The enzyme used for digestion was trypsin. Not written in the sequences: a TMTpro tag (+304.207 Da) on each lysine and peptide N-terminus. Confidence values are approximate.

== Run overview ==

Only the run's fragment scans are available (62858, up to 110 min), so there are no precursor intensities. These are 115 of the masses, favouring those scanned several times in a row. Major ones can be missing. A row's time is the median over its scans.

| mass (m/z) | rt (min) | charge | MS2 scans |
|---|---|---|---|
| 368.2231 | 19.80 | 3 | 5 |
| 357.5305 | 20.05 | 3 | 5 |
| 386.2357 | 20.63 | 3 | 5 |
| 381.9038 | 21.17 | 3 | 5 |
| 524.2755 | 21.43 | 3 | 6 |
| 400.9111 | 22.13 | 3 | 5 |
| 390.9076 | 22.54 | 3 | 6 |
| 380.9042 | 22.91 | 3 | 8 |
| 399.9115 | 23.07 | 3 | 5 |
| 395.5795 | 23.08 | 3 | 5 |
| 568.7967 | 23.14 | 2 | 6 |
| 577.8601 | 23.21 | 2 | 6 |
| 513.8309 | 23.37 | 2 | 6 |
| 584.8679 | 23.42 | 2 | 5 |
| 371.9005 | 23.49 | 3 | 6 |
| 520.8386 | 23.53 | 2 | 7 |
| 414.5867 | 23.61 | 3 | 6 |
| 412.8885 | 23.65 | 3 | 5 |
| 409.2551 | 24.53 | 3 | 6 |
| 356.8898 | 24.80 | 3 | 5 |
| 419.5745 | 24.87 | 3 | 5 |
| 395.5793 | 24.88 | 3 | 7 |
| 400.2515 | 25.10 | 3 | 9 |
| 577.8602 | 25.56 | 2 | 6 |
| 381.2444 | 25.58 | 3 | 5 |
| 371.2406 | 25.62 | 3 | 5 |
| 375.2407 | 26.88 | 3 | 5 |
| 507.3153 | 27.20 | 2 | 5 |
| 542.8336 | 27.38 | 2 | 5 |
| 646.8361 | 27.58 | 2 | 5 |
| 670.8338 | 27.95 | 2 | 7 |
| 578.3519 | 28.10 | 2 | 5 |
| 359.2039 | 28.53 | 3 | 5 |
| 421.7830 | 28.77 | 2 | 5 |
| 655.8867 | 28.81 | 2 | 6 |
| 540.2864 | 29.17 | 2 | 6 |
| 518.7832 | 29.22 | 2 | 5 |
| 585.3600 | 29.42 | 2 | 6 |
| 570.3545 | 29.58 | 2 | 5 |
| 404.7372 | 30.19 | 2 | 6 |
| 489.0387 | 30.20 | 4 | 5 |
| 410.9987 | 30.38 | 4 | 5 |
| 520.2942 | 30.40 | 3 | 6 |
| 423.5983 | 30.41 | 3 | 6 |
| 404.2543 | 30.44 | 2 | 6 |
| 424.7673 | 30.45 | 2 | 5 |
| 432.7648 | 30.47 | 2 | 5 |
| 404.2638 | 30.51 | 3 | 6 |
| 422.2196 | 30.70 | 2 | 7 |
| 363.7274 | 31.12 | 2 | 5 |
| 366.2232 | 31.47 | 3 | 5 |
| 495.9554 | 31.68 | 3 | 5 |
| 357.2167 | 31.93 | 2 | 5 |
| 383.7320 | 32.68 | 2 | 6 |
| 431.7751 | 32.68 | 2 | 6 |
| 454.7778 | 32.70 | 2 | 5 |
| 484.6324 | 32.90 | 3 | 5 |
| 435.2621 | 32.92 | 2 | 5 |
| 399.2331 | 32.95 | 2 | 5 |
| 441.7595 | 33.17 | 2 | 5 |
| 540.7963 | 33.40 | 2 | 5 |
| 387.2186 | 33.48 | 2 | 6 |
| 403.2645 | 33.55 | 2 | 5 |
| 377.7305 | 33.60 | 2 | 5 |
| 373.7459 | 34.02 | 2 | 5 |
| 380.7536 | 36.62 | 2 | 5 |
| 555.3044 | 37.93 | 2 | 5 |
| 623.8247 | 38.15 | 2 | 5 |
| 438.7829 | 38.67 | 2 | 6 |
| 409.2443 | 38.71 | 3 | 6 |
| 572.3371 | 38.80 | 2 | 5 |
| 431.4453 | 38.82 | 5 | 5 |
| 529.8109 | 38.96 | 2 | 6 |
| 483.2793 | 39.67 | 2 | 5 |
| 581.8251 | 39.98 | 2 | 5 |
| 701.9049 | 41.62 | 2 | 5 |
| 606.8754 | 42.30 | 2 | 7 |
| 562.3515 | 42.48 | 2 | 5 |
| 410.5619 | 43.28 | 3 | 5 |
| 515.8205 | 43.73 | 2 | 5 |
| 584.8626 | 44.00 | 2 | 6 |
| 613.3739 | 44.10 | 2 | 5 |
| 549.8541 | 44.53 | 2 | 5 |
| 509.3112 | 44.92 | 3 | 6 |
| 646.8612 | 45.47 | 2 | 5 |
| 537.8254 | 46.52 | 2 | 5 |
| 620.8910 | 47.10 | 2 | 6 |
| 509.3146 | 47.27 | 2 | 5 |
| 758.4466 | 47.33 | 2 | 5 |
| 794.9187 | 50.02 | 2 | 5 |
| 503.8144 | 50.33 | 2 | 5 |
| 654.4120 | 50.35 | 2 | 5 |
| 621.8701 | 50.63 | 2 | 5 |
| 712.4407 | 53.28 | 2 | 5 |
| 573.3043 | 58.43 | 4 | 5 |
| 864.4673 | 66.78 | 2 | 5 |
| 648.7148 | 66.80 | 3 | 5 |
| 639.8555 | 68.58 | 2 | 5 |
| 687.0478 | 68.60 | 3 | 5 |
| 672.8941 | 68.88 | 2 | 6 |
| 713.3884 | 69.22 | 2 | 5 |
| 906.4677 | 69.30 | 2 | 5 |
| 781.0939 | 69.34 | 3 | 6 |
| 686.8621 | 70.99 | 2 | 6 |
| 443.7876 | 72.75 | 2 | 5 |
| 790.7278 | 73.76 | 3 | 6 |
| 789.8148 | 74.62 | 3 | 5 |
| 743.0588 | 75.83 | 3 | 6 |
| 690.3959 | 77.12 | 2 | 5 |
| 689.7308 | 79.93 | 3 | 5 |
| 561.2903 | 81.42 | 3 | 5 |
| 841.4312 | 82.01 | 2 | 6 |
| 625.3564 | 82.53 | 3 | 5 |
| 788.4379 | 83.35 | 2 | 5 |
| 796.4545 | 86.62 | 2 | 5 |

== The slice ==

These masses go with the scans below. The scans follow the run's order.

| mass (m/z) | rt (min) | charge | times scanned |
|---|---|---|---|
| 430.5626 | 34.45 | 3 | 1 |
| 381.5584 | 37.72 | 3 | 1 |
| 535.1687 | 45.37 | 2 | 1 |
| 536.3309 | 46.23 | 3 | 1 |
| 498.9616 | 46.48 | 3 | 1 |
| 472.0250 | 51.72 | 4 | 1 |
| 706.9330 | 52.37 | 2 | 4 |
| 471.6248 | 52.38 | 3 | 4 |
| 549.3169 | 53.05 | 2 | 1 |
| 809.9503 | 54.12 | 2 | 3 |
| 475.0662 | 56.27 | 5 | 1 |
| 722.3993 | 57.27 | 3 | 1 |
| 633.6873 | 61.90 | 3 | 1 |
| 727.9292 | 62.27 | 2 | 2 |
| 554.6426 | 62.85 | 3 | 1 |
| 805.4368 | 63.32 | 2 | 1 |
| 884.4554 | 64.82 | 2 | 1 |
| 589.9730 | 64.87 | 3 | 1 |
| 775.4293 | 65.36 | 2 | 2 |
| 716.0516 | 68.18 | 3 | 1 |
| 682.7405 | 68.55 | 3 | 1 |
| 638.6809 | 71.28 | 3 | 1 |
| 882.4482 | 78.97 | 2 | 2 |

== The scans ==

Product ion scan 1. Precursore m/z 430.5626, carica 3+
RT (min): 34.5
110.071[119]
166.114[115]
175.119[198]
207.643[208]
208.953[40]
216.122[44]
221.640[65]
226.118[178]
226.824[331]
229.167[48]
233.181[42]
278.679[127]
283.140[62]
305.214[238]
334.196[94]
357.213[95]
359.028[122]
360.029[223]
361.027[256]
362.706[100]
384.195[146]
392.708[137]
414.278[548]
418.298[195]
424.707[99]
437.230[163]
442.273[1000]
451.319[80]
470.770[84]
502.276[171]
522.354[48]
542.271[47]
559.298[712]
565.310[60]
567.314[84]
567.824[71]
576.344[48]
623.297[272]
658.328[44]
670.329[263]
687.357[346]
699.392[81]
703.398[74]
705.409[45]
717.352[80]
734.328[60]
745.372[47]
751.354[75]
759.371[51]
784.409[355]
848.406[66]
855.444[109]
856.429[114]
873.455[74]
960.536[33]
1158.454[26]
Candidate: HPQGPFM[Oxidation]R 0.98
Assigned peaks:
- 175.12: y1
- 623.30: y5
- 751.35: y6
- 848.41: y7
- 424.71: y7^2
- 442.27: b1
- 221.64: b1^2
- 334.20: b3^2
- 362.71: b4^2
- 502.28: y4-CH4SO
- 559.30: y5-CH4SO
- 687.36: y6-CH4SO
- 734.33: y6-NH3
- 784.41: y7-CH4SO
- 392.71: y7-CH4SO^2
- 414.28: a1
- 283.14: int(PQG)
- 110.07: immonium H
- 305.21: whole tag

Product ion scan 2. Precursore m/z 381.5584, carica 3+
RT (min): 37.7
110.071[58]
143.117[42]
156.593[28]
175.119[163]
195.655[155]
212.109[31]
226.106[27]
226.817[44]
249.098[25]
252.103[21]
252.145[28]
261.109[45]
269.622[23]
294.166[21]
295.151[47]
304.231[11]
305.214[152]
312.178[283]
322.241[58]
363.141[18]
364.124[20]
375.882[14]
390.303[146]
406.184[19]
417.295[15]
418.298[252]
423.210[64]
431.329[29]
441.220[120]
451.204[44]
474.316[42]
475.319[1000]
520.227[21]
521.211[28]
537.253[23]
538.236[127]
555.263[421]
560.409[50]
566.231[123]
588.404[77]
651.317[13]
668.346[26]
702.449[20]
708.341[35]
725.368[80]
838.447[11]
Candidate: IGINEHR 0.99
Assigned peaks:
- 175.12: y1
- 312.18: y2
- 156.59: y2^2
- 441.22: y3
- 555.26: y4
- 668.35: y5
- 725.37: y6
- 418.30: b1
- 475.32: b2
- 588.40: b3
- 702.45: b4
- 294.17: y2-H2O
- 295.15: y2-NH3
- 423.21: y3-H2O
- 212.11: y3-H2O^2
- 537.25: y4-H2O
- 538.24: y4-NH3
- 269.62: y4-NH3^2
- 651.32: y5-NH3
- 708.34: y6-NH3
- 390.30: a1
- 560.41: a3
- 375.88: precursor-NH3^3
- 110.07: immonium H
- 305.21: whole tag

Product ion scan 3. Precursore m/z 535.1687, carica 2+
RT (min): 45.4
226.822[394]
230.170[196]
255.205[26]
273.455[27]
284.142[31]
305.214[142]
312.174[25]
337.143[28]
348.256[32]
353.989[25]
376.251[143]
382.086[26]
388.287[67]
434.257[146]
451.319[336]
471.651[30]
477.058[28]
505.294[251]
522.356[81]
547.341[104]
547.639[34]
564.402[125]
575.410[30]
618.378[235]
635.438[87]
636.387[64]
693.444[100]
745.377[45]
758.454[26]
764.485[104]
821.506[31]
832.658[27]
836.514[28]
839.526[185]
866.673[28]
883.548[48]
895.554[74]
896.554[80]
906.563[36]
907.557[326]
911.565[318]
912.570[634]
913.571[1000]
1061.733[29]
Candidate: unknown

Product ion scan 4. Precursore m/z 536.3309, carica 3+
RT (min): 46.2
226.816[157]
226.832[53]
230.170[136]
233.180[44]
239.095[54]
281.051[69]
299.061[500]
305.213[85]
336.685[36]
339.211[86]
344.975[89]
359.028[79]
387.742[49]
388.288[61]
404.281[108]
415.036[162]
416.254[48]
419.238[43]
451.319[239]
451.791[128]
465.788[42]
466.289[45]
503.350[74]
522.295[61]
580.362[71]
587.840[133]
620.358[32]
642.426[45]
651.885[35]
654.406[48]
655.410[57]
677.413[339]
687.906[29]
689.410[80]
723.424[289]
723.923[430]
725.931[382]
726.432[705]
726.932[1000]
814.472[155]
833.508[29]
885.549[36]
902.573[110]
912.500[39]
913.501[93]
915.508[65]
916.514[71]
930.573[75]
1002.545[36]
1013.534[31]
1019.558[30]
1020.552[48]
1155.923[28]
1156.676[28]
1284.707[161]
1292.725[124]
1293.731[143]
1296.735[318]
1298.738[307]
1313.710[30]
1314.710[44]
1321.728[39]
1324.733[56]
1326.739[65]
Candidate: VVRDGVPEK 0.99
Assigned peaks:
- 451.32: y1
- 580.36: y2
- 677.41: y3
- 339.21: y3^2
- 833.51: y5
- 404.28: b1
- 503.35: b2
- 387.74: b4^2
- 416.25: b5^2
- 930.57: b6
- 465.79: b6^2
- 1156.68: b8
- 642.43: b3-NH3
- 814.47: b5-NH3
- 902.57: a6
- 305.21: whole tag
- 466.29: b6^2 isotope

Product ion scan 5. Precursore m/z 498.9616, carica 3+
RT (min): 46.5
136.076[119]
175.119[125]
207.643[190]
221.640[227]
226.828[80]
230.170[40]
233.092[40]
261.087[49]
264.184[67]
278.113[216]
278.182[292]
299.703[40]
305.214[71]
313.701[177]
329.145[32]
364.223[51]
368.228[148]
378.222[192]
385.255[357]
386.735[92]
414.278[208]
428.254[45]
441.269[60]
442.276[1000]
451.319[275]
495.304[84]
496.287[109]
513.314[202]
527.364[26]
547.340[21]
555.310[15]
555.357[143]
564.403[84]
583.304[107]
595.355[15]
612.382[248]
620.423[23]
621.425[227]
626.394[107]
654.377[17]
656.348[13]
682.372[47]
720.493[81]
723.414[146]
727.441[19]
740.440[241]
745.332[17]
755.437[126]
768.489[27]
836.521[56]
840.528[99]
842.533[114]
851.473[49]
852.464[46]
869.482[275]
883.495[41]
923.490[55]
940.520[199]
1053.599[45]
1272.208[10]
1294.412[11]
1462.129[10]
Candidate: HLAEQVQPLR 0.99
Assigned peaks:
- 175.12: y1
- 385.26: y3
- 513.31: y4
- 612.38: y5
- 740.44: y6
- 869.48: y7
- 940.52: y8
- 1053.60: y9
- 442.28: b1
- 221.64: b1^2
- 555.36: b2
- 278.18: b2^2
- 626.39: b3
- 313.70: b3^2
- 755.44: b4
- 378.22: b4^2
- 883.50: b5
- 368.23: y3-NH3
- 495.30: y4-H2O
- 496.29: y4-NH3
- 595.36: y5-NH3
- 723.41: y6-NH3
- 851.47: y7-H2O
- 852.46: y7-NH3
- 923.49: y8-NH3
- 414.28: a1
- 527.36: a2
- 727.44: a4
- 329.15: int(AEQ)
- 305.21: whole tag

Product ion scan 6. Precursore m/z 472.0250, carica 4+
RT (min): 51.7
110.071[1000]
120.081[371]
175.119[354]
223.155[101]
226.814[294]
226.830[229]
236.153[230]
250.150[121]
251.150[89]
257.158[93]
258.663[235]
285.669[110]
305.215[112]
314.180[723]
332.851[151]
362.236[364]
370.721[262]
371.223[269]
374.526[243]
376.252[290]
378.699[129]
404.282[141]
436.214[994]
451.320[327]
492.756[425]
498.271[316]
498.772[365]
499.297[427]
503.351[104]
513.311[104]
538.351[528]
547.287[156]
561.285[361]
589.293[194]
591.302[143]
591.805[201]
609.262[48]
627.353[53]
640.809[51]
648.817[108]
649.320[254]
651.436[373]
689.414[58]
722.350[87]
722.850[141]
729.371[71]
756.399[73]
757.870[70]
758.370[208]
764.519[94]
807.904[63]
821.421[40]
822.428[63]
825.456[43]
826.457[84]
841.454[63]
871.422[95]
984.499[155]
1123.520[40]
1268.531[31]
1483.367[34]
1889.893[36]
Candidate: AHGGEN[Deamidated]IHIISK 0.99
Assigned peaks:
- 451.32: y1
- 538.35: y2
- 651.44: y3
- 764.52: y4
- 376.25: b1
- 513.31: b2
- 257.16: b2^2
- 285.67: b3^2
- 627.35: b4
- 314.18: b4^2
- 756.40: b5
- 378.70: b5^2
- 871.42: b6
- 436.21: b6^2
- 984.50: b7
- 492.76: b7^2
- 561.29: b8^2
- 374.53: b8^3
- 223.16: int(IH-CO)
- 251.15: int(IH)
- 110.07: immonium H
- 305.22: whole tag

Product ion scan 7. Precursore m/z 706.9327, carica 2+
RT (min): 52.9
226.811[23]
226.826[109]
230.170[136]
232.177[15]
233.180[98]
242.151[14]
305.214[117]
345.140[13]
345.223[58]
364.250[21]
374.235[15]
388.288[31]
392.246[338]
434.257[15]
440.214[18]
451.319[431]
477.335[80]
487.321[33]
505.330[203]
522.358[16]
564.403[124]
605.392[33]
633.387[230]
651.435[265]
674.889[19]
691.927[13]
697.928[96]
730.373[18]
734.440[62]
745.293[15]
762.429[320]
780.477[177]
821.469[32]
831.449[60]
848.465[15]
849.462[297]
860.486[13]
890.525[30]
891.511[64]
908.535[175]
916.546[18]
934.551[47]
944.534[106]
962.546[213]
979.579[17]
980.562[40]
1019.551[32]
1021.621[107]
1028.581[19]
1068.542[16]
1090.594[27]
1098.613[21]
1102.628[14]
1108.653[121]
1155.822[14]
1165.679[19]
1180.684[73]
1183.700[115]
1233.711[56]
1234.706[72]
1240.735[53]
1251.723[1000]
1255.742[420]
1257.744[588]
Candidate: SIQESIK 0.99
Assigned peaks:
- 451.32: y1
- 564.40: y2
- 651.44: y3
- 780.48: y4
- 908.54: y5
- 1021.62: y6
- 392.25: b1
- 505.33: b2
- 633.39: b3
- 762.43: b4
- 849.46: b5
- 962.55: b6
- 890.53: y5-H2O
- 891.51: y5-NH3
- 487.32: b2-H2O
- 831.45: b5-H2O
- 944.53: b6-H2O
- 364.25: a1
- 477.34: a2
- 605.39: a3
- 734.44: a4
- 821.47: a5
- 934.55: a6
- 697.93: precursor-H2O^2
- 242.15: int(IQ)
- 345.14: int(QES)
- 305.21: whole tag

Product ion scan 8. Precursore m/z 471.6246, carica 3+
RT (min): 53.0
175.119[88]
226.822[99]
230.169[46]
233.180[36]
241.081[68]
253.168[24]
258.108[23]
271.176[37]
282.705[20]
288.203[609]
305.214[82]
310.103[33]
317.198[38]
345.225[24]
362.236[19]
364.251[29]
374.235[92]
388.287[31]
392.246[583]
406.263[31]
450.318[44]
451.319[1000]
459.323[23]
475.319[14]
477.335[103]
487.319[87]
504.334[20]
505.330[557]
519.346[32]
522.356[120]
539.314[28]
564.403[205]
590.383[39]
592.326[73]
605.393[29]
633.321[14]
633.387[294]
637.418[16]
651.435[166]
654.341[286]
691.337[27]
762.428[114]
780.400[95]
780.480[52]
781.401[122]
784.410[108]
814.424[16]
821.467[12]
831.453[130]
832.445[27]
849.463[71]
The same neutral mass as scan 7, at another charge and at about the same time. The peaks in common include scan 7's b2, b3, b4, b5, y1, y2, y3 and y4.
Candidate: SIQESIK 0.99
Assigned peaks:
- 451.32: y1
- 564.40: y2
- 282.71: y2^2
- 651.44: y3
- 780.48: y4
- 392.25: b1
- 505.33: b2
- 633.39: b3
- 762.43: b4
- 849.46: b5
- 487.32: b2-H2O
- 831.45: b5-H2O
- 364.25: a1
- 477.34: a2
- 605.39: a3
- 821.47: a5
- 258.11: int(QE)
- 305.21: whole tag

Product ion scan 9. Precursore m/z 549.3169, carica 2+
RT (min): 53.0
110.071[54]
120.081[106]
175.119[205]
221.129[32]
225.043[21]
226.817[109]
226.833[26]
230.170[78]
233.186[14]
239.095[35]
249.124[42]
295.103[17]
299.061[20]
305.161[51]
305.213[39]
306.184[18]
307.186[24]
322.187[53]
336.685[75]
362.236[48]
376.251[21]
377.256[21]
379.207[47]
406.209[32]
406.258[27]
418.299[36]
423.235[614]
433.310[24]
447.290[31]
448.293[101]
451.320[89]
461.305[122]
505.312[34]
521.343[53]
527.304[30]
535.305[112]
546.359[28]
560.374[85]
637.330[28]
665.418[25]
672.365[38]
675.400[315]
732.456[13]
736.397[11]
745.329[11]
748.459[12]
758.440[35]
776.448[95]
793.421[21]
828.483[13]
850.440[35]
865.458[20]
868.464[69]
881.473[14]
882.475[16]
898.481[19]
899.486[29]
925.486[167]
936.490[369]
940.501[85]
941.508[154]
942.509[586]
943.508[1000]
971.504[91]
Candidate: GVVDTFR 0.99
Assigned peaks:
- 175.12: y1
- 322.19: y2
- 423.24: y3
- 637.33: y5
- 736.40: y6
- 362.24: b1
- 461.31: b2
- 560.37: b3
- 675.40: b4
- 776.45: b5
- 305.16: y2-NH3
- 406.21: y3-NH3
- 758.44: b5-H2O
- 433.31: a2
- 120.08: immonium F
- 305.21: whole tag

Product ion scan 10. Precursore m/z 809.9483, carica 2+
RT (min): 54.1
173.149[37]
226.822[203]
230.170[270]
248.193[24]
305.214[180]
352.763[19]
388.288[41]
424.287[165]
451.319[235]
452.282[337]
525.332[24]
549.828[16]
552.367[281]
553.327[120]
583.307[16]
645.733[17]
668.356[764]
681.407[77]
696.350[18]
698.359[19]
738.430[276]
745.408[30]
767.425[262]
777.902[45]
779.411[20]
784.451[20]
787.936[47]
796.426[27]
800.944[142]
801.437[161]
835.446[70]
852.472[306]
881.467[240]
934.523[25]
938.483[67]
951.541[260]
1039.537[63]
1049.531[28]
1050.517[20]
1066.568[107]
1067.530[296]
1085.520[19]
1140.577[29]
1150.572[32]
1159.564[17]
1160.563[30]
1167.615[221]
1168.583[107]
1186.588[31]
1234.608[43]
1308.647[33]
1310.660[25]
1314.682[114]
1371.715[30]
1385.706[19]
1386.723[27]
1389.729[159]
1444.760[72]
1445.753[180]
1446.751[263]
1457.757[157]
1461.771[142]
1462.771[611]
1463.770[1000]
Candidate: FTDVNGETK 0.99
Assigned peaks:
- 451.32: y1
- 552.37: y2
- 681.41: y3
- 738.43: y4
- 852.47: y5
- 951.54: y6
- 1066.57: y7
- 1167.62: y8
- 452.28: b1
- 553.33: b2
- 668.36: b3
- 767.43: b4
- 881.47: b5
- 938.48: b6
- 1067.53: b7
- 1168.58: b8
- 835.45: y5-NH3
- 934.52: y6-NH3
- 1150.57: b8-H2O
- 424.29: a1
- 525.33: a2
- 1039.54: a7
- 1140.58: a8
- 800.94: precursor-H2O^2
- 801.44: precursor-NH3^2
- 305.21: whole tag

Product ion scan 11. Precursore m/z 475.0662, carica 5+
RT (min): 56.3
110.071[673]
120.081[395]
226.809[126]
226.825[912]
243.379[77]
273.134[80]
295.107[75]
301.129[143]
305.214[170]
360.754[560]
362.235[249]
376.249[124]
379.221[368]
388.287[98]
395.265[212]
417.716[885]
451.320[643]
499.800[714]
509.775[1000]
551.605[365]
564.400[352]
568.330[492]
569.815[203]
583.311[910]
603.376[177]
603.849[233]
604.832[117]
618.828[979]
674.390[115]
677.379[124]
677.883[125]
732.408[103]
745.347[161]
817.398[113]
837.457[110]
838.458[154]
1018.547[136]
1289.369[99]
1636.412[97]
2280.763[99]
Candidate: REEDLAFAHYN[Deamidated]LKR 0.90
Assigned peaks:
- 360.75: y3^2
- 499.80: y5^2
- 568.33: y6^2
- 379.22: y6^3
- 603.85: y7^2
- 677.38: y8^2
- 417.72: b4^2
- 1018.55: b6
- 509.78: b6^2
- 583.31: b7^2
- 618.83: b8^2
- 817.40: b4-NH3
- 273.13: int(HY-CO)
- 301.13: int(HY)
- 110.07: immonium H
- 120.08: immonium F
- 305.21: whole tag
- 677.88: y8^2 isotope

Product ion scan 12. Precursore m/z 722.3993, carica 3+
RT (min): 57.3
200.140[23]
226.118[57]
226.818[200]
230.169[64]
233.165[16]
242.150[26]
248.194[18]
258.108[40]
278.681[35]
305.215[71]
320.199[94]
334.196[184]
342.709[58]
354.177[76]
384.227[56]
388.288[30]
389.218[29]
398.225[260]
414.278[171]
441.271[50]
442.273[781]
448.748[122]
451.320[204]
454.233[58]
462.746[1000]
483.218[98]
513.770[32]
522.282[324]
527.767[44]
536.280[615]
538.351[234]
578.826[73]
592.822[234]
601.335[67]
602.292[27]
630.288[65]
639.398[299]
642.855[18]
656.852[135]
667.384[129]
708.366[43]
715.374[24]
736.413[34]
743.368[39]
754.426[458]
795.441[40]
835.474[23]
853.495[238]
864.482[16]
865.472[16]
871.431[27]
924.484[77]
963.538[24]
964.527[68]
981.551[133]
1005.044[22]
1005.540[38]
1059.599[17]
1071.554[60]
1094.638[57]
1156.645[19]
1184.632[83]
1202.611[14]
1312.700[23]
Candidate: HPQQEFLQVDTSK 0.99
Assigned peaks:
- 451.32: y1
- 538.35: y2
- 639.40: y3
- 754.43: y4
- 853.50: y5
- 981.55: y6
- 1094.64: y7
- 442.27: b1
- 667.38: b3
- 334.20: b3^2
- 795.44: b4
- 398.23: b4^2
- 924.48: b5
- 462.75: b5^2
- 1071.55: b6
- 536.28: b6^2
- 1184.63: b7
- 592.82: b7^2
- 1312.70: b8
- 656.85: b8^2
- 736.41: y4-H2O
- 963.54: y6-H2O
- 964.53: y6-NH3
- 389.22: b4-H2O^2
- 454.23: b5-NH3^2
- 527.77: b6-NH3^2
- 414.28: a1
- 1156.65: a7
- 226.12: int(PQ)
- 242.15: int(LQ)
- 258.11: int(QE)
- 354.18: int(PQQ)
- 483.22: int(PQQE)
- 630.29: int(PQQEF)
- 743.37: int(PQQEFL)
- 305.22: whole tag

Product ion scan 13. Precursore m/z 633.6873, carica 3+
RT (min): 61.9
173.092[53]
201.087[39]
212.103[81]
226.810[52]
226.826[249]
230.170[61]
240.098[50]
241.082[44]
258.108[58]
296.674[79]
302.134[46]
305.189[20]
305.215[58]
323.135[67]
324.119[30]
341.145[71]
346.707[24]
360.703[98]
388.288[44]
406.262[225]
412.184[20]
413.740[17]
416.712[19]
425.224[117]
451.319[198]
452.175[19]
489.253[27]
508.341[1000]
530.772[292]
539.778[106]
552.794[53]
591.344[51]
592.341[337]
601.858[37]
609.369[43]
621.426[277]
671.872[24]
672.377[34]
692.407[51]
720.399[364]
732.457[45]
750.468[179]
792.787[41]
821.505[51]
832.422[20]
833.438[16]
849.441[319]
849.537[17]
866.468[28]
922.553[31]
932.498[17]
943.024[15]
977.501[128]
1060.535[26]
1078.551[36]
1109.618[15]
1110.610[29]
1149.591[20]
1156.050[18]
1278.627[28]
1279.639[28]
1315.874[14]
Candidate: TWQEQTAELGK 0.99
Assigned peaks:
- 451.32: y1
- 508.34: y2
- 621.43: y3
- 750.47: y4
- 821.51: y5
- 922.55: y6
- 406.26: b1
- 592.34: b2
- 720.40: b3
- 849.44: b4
- 977.50: b5
- 1078.55: b6
- 1149.59: b7
- 1278.63: b8
- 732.46: y4-H2O
- 832.42: b4-NH3
- 1060.54: b6-H2O
- 692.41: a3
- 173.09: int(TA)
- 201.09: int(AE)
- 240.10: int(QE-H2O)
- 258.11: int(QE)
- 302.13: int(TAE)
- 305.22: whole tag
- 1279.64: b8 isotope

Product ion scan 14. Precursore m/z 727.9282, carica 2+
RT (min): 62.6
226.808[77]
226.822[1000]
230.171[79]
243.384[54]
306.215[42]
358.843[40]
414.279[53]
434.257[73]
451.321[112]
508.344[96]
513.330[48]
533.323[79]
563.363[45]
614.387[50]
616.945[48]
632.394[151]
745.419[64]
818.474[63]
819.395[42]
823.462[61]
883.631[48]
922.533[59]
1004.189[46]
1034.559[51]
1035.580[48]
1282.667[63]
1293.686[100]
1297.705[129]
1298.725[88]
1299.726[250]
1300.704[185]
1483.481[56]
Candidate: EVVWEGK 0.99
Assigned peaks:
- 451.32: y1
- 508.34: y2
- 823.46: y4
- 922.53: y5
- 434.26: b1
- 533.32: b2
- 632.39: b3
- 818.47: b4
- 614.39: b3-H2O

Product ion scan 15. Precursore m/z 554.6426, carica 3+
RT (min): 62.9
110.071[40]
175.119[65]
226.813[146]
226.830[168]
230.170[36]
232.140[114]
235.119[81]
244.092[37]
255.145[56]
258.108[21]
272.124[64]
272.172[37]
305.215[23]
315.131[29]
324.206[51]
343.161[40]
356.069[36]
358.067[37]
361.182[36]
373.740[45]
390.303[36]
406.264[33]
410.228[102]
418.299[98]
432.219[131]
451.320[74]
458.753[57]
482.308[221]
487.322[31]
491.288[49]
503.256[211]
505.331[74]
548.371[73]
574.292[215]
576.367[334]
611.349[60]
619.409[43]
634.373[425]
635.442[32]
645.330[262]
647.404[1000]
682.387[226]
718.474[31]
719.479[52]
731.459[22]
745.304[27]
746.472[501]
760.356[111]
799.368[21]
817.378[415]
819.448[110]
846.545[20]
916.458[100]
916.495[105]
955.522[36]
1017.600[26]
Candidate: LSAAVVGDAAAAEGR 0.99
Assigned peaks:
- 175.12: y1
- 232.14: y2
- 361.18: y3
- 432.22: y4
- 503.26: y5
- 574.29: y6
- 645.33: y7
- 760.36: y8
- 817.38: y9
- 418.30: b1
- 505.33: b2
- 576.37: b3
- 647.40: b4
- 746.47: b5
- 799.37: y9-H2O
- 487.32: b2-H2O
- 390.30: a1
- 548.37: a3
- 619.41: a4
- 718.47: a5
- 244.09: int(GDA)
- 258.11: int(DAA)
- 272.12: int(VGD)
- 315.13: int(GDAA)
- 343.16: int(VGDA)
- 305.22: whole tag

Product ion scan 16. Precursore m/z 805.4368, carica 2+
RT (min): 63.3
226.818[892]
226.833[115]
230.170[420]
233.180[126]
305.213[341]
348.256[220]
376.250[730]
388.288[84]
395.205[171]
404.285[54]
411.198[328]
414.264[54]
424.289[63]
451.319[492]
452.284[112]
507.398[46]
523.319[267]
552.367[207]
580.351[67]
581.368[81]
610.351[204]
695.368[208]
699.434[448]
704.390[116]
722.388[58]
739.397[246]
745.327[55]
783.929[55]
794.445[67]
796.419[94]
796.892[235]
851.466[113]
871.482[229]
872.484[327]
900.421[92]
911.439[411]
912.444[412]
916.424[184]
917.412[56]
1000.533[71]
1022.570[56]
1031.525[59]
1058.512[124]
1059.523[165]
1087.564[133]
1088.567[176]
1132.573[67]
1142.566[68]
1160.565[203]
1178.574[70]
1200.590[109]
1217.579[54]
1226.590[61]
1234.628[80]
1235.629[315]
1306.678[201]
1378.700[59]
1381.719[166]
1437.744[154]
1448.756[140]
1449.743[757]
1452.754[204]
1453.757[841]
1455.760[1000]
Candidate: AFSEGDFTK 0.99
Assigned peaks:
- 451.32: y1
- 552.37: y2
- 699.43: y3
- 871.48: y5
- 1000.53: y6
- 1087.56: y7
- 1234.63: y8
- 376.25: b1
- 523.32: b2
- 610.35: b3
- 739.40: b4
- 796.42: b5
- 911.44: b6
- 1058.51: b7
- 348.26: a1
- 305.21: whole tag
- 912.44: b6 isotope
- 1088.57: y7 isotope

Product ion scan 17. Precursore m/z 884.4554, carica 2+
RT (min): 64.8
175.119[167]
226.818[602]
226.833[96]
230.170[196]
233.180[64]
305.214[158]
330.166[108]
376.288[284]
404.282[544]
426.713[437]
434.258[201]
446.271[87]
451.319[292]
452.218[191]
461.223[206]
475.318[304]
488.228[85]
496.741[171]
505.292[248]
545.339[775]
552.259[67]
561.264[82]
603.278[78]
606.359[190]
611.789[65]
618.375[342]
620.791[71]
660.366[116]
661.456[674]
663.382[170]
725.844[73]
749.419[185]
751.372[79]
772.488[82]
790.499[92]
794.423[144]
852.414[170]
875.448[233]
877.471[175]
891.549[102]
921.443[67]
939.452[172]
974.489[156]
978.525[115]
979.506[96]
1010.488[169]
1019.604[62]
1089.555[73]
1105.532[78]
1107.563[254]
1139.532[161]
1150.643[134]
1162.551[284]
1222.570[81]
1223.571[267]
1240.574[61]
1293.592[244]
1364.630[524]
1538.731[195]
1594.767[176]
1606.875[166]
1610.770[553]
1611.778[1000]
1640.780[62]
Candidate: VAMGMGQEDVSALR 0.99
Assigned peaks:
- 175.12: y1
- 446.27: y4
- 545.34: y5
- 660.37: y6
- 974.49: y9
- 1105.53: y10
- 1162.55: y11
- 1293.59: y12
- 1364.63: y13
- 404.28: b1
- 475.32: b2
- 606.36: b3
- 663.38: b4
- 794.42: b5
- 979.51: b7
- 1223.57: b9
- 376.29: a1
- 875.45: precursor-H2O^2
- 305.21: whole tag
Likely co-fragmented peptide: EAIMQTEPLK, 2+, precursor 884.51. Ions: y1 451.32, b2 505.29, b3 618.38, y3 661.46, b4 749.42, y4 790.50, b5 877.47, y5 891.55, b6 978.53, y6 1019.60, b7 1107.56, y7 1150.64

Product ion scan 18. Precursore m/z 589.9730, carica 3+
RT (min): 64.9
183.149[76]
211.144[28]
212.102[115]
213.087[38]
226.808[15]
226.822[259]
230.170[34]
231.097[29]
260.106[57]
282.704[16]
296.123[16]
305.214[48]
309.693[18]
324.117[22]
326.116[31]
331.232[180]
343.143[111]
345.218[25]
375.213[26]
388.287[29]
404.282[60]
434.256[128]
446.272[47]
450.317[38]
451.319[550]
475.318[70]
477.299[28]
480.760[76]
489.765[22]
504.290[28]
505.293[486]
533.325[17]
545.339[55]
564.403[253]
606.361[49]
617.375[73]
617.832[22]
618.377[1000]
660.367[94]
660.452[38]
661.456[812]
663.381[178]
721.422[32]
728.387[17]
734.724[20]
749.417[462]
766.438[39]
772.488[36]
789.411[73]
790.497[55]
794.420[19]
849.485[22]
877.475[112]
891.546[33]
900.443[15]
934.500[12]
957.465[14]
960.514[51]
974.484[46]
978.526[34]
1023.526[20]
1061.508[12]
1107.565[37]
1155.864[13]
The same neutral mass as scan 17, at another charge and at about the same time. Recurring here: scan 17's b2, b3, b4, b5, y4, y5, y6 and y9.
Candidate: VAMGMGQEDVSALR 0.90
Assigned peaks:
- 446.27: y4
- 545.34: y5
- 660.37: y6
- 789.41: y7
- 974.48: y9
- 404.28: b1
- 475.32: b2
- 606.36: b3
- 663.38: b4
- 794.42: b5
- 900.44: y8-NH3
- 957.47: y9-NH3
- 305.21: whole tag

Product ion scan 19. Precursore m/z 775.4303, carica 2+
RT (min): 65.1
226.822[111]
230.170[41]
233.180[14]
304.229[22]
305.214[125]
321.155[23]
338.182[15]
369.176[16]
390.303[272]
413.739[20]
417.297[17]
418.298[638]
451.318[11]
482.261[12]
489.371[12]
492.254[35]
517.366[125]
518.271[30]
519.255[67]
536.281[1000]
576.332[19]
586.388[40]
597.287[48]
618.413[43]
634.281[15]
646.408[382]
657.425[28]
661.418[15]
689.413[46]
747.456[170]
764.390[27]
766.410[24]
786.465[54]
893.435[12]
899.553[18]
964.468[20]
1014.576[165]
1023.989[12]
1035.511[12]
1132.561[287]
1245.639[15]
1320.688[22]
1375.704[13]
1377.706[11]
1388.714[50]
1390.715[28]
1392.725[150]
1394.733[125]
Candidate: LPAAEIDPTYR 0.99
Assigned peaks:
- 338.18: y2
- 536.28: y4
- 764.39: y6
- 893.44: y7
- 964.47: y8
- 1035.51: y9
- 1132.56: y10
- 418.30: b1
- 586.39: b3
- 657.43: b4
- 786.47: b5
- 899.55: b6
- 1014.58: b7
- 321.16: y2-NH3
- 518.27: y4-H2O
- 519.26: y4-NH3
- 634.28: y5-NH3
- 390.30: a1
- 369.18: int(PAAE)
- 482.26: int(PAAEI)
- 597.29: int(PAAEID)
- 305.21: whole tag

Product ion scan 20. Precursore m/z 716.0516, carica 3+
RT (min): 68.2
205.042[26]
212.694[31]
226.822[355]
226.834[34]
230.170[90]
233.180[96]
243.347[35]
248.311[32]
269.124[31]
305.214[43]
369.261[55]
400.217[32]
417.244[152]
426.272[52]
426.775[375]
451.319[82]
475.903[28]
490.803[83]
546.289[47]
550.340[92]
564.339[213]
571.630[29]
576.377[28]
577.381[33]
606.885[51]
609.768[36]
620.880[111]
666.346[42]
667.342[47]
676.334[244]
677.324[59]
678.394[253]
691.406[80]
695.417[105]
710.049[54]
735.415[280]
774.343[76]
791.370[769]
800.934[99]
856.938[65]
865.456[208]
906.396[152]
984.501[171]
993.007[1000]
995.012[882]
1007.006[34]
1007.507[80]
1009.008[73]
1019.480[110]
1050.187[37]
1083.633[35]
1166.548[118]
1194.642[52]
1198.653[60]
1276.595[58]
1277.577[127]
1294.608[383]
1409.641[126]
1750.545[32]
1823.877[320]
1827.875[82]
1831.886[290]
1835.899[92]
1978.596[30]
Candidate: KDQFLDNMELER 0.99
Assigned peaks:
- 417.24: y3
- 546.29: y4
- 677.32: y5
- 791.37: y6
- 906.40: y7
- 1019.48: y8
- 1166.55: y9
- 1294.61: y10
- 1409.64: y11
- 369.26: b1^2
- 426.78: b2^2
- 490.80: b3^2
- 564.34: b4^2
- 620.88: b5^2
- 678.39: b6^2
- 735.42: b7^2
- 800.93: b8^2
- 865.46: b9^2
- 400.22: y3-NH3
- 774.34: y6-NH3
- 1276.60: y10-H2O
- 1277.58: y10-NH3
- 856.94: b9-NH3^2
- 710.05: precursor-H2O^3
- 305.21: whole tag

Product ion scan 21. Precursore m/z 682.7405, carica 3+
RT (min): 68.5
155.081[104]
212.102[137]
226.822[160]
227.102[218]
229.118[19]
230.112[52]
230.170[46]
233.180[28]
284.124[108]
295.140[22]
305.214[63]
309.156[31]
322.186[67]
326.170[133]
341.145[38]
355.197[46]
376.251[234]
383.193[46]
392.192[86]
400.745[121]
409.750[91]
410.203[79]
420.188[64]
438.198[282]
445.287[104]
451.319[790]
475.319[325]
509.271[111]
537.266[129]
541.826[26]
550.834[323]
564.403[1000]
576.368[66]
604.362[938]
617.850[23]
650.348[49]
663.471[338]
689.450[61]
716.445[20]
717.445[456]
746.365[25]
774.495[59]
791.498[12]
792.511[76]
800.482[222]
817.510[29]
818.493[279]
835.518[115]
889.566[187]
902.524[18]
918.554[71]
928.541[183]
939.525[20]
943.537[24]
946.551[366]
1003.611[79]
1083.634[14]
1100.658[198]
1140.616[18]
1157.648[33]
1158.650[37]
Candidate: AVEITQPGGPEVLK 0.99
Assigned peaks:
- 451.32: y1
- 564.40: y2
- 663.47: y3
- 792.51: y4
- 889.57: y5
- 445.29: y5^2
- 1003.61: y7
- 1100.66: y8
- 550.83: y8^2
- 376.25: b1
- 475.32: b2
- 604.36: b3
- 717.45: b4
- 818.49: b5
- 946.55: b6
- 1157.65: b9
- 1083.63: y8-NH3
- 541.83: y8-H2O^2
- 800.48: b5-H2O
- 928.54: b6-H2O
- 1140.62: b9-NH3
- 576.37: a3
- 689.45: a4
- 918.55: a6
- 155.08: int(PG)
- 212.10: int(PGG)
- 227.10: int(PE)
- 229.12: int(VE)
- 230.11: int(TQ)
- 284.12: int(GPE)
- 309.16: int(PGGP)
- 326.17: int(PEV)
- 341.15: int(GGPE)
- 383.19: int(GPEV)
- 438.20: int(PGGPE)
- 537.27: int(PGGPEV)
- 305.21: whole tag
- 1158.65: b9 isotope

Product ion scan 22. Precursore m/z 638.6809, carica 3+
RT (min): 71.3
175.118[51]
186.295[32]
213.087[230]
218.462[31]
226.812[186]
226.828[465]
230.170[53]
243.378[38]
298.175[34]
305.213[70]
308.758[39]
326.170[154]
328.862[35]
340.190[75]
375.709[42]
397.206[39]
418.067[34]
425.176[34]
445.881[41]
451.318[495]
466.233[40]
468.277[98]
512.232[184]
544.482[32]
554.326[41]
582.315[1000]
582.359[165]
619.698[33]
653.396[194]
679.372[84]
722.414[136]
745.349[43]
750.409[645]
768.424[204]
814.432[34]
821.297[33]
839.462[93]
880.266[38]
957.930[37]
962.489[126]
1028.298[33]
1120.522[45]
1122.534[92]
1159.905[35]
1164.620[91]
Candidate: YNPAPDLADAMK 0.99
Assigned peaks:
- 451.32: y1
- 582.36: y2
- 653.40: y3
- 768.42: y4
- 839.46: y5
- 1164.62: y8
- 468.28: b1
- 582.32: b2
- 679.37: b3
- 750.41: b4
- 962.49: b6
- 375.71: y4-H2O^2
- 554.33: a2
- 722.41: a4
- 213.09: int(PD)
- 326.17: int(PDL)
- 397.21: int(APDL)
- 512.23: int(PDLAD)
- 305.21: whole tag

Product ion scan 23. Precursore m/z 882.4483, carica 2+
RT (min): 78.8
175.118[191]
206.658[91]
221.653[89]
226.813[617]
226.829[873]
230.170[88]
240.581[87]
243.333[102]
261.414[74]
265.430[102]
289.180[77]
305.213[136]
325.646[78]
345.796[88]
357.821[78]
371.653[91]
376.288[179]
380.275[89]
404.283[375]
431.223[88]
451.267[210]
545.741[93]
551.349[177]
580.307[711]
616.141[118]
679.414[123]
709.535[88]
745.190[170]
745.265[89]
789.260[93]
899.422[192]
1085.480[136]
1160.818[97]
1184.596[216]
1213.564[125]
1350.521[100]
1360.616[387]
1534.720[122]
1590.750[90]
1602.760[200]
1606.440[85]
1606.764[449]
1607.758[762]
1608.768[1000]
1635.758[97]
Candidate: VFQGEGFDEYLR 0.99
Assigned peaks:
- 175.12: y1
- 451.27: y3
- 580.31: y4
- 899.42: y7
- 1085.48: y9
- 1213.56: y10
- 1360.62: y11
- 404.28: b1
- 551.35: b2
- 679.41: b3
- 1184.60: b8
- 376.29: a1
- 305.21: whole tag

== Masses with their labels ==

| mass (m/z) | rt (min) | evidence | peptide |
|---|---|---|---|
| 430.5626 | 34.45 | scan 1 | HPQGPFM[Oxidation]R |
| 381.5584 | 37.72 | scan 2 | IGINEHR |
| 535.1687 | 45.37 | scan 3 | not assigned |
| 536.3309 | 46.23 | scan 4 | VVRDGVPEK |
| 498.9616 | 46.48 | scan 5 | HLAEQVQPLR |
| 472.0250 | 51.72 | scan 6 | AHGGEN[Deamidated]IHIISK |
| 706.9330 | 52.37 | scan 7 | SIQESIK |
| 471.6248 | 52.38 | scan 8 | SIQESIK |
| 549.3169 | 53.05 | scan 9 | GVVDTFR |
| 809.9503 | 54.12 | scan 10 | FTDVNGETK |
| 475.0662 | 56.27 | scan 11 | REEDLAFAHYN[Deamidated]LKR |
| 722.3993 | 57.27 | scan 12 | HPQQEFLQVDTSK |
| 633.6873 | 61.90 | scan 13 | TWQEQTAELGK |
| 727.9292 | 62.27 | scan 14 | EVVWEGK |
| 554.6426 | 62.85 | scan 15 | LSAAVVGDAAAAEGR |
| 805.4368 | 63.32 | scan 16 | AFSEGDFTK |
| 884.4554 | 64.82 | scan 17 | VAMGMGQEDVSALR |
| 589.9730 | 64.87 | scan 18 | VAMGMGQEDVSALR |
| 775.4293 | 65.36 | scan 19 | LPAAEIDPTYR |
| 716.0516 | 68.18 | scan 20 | KDQFLDNMELER |
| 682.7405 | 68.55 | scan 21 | AVEITQPGGPEVLK |
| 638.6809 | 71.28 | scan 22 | YNPAPDLADAMK |
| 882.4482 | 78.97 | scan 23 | VFQGEGFDEYLR |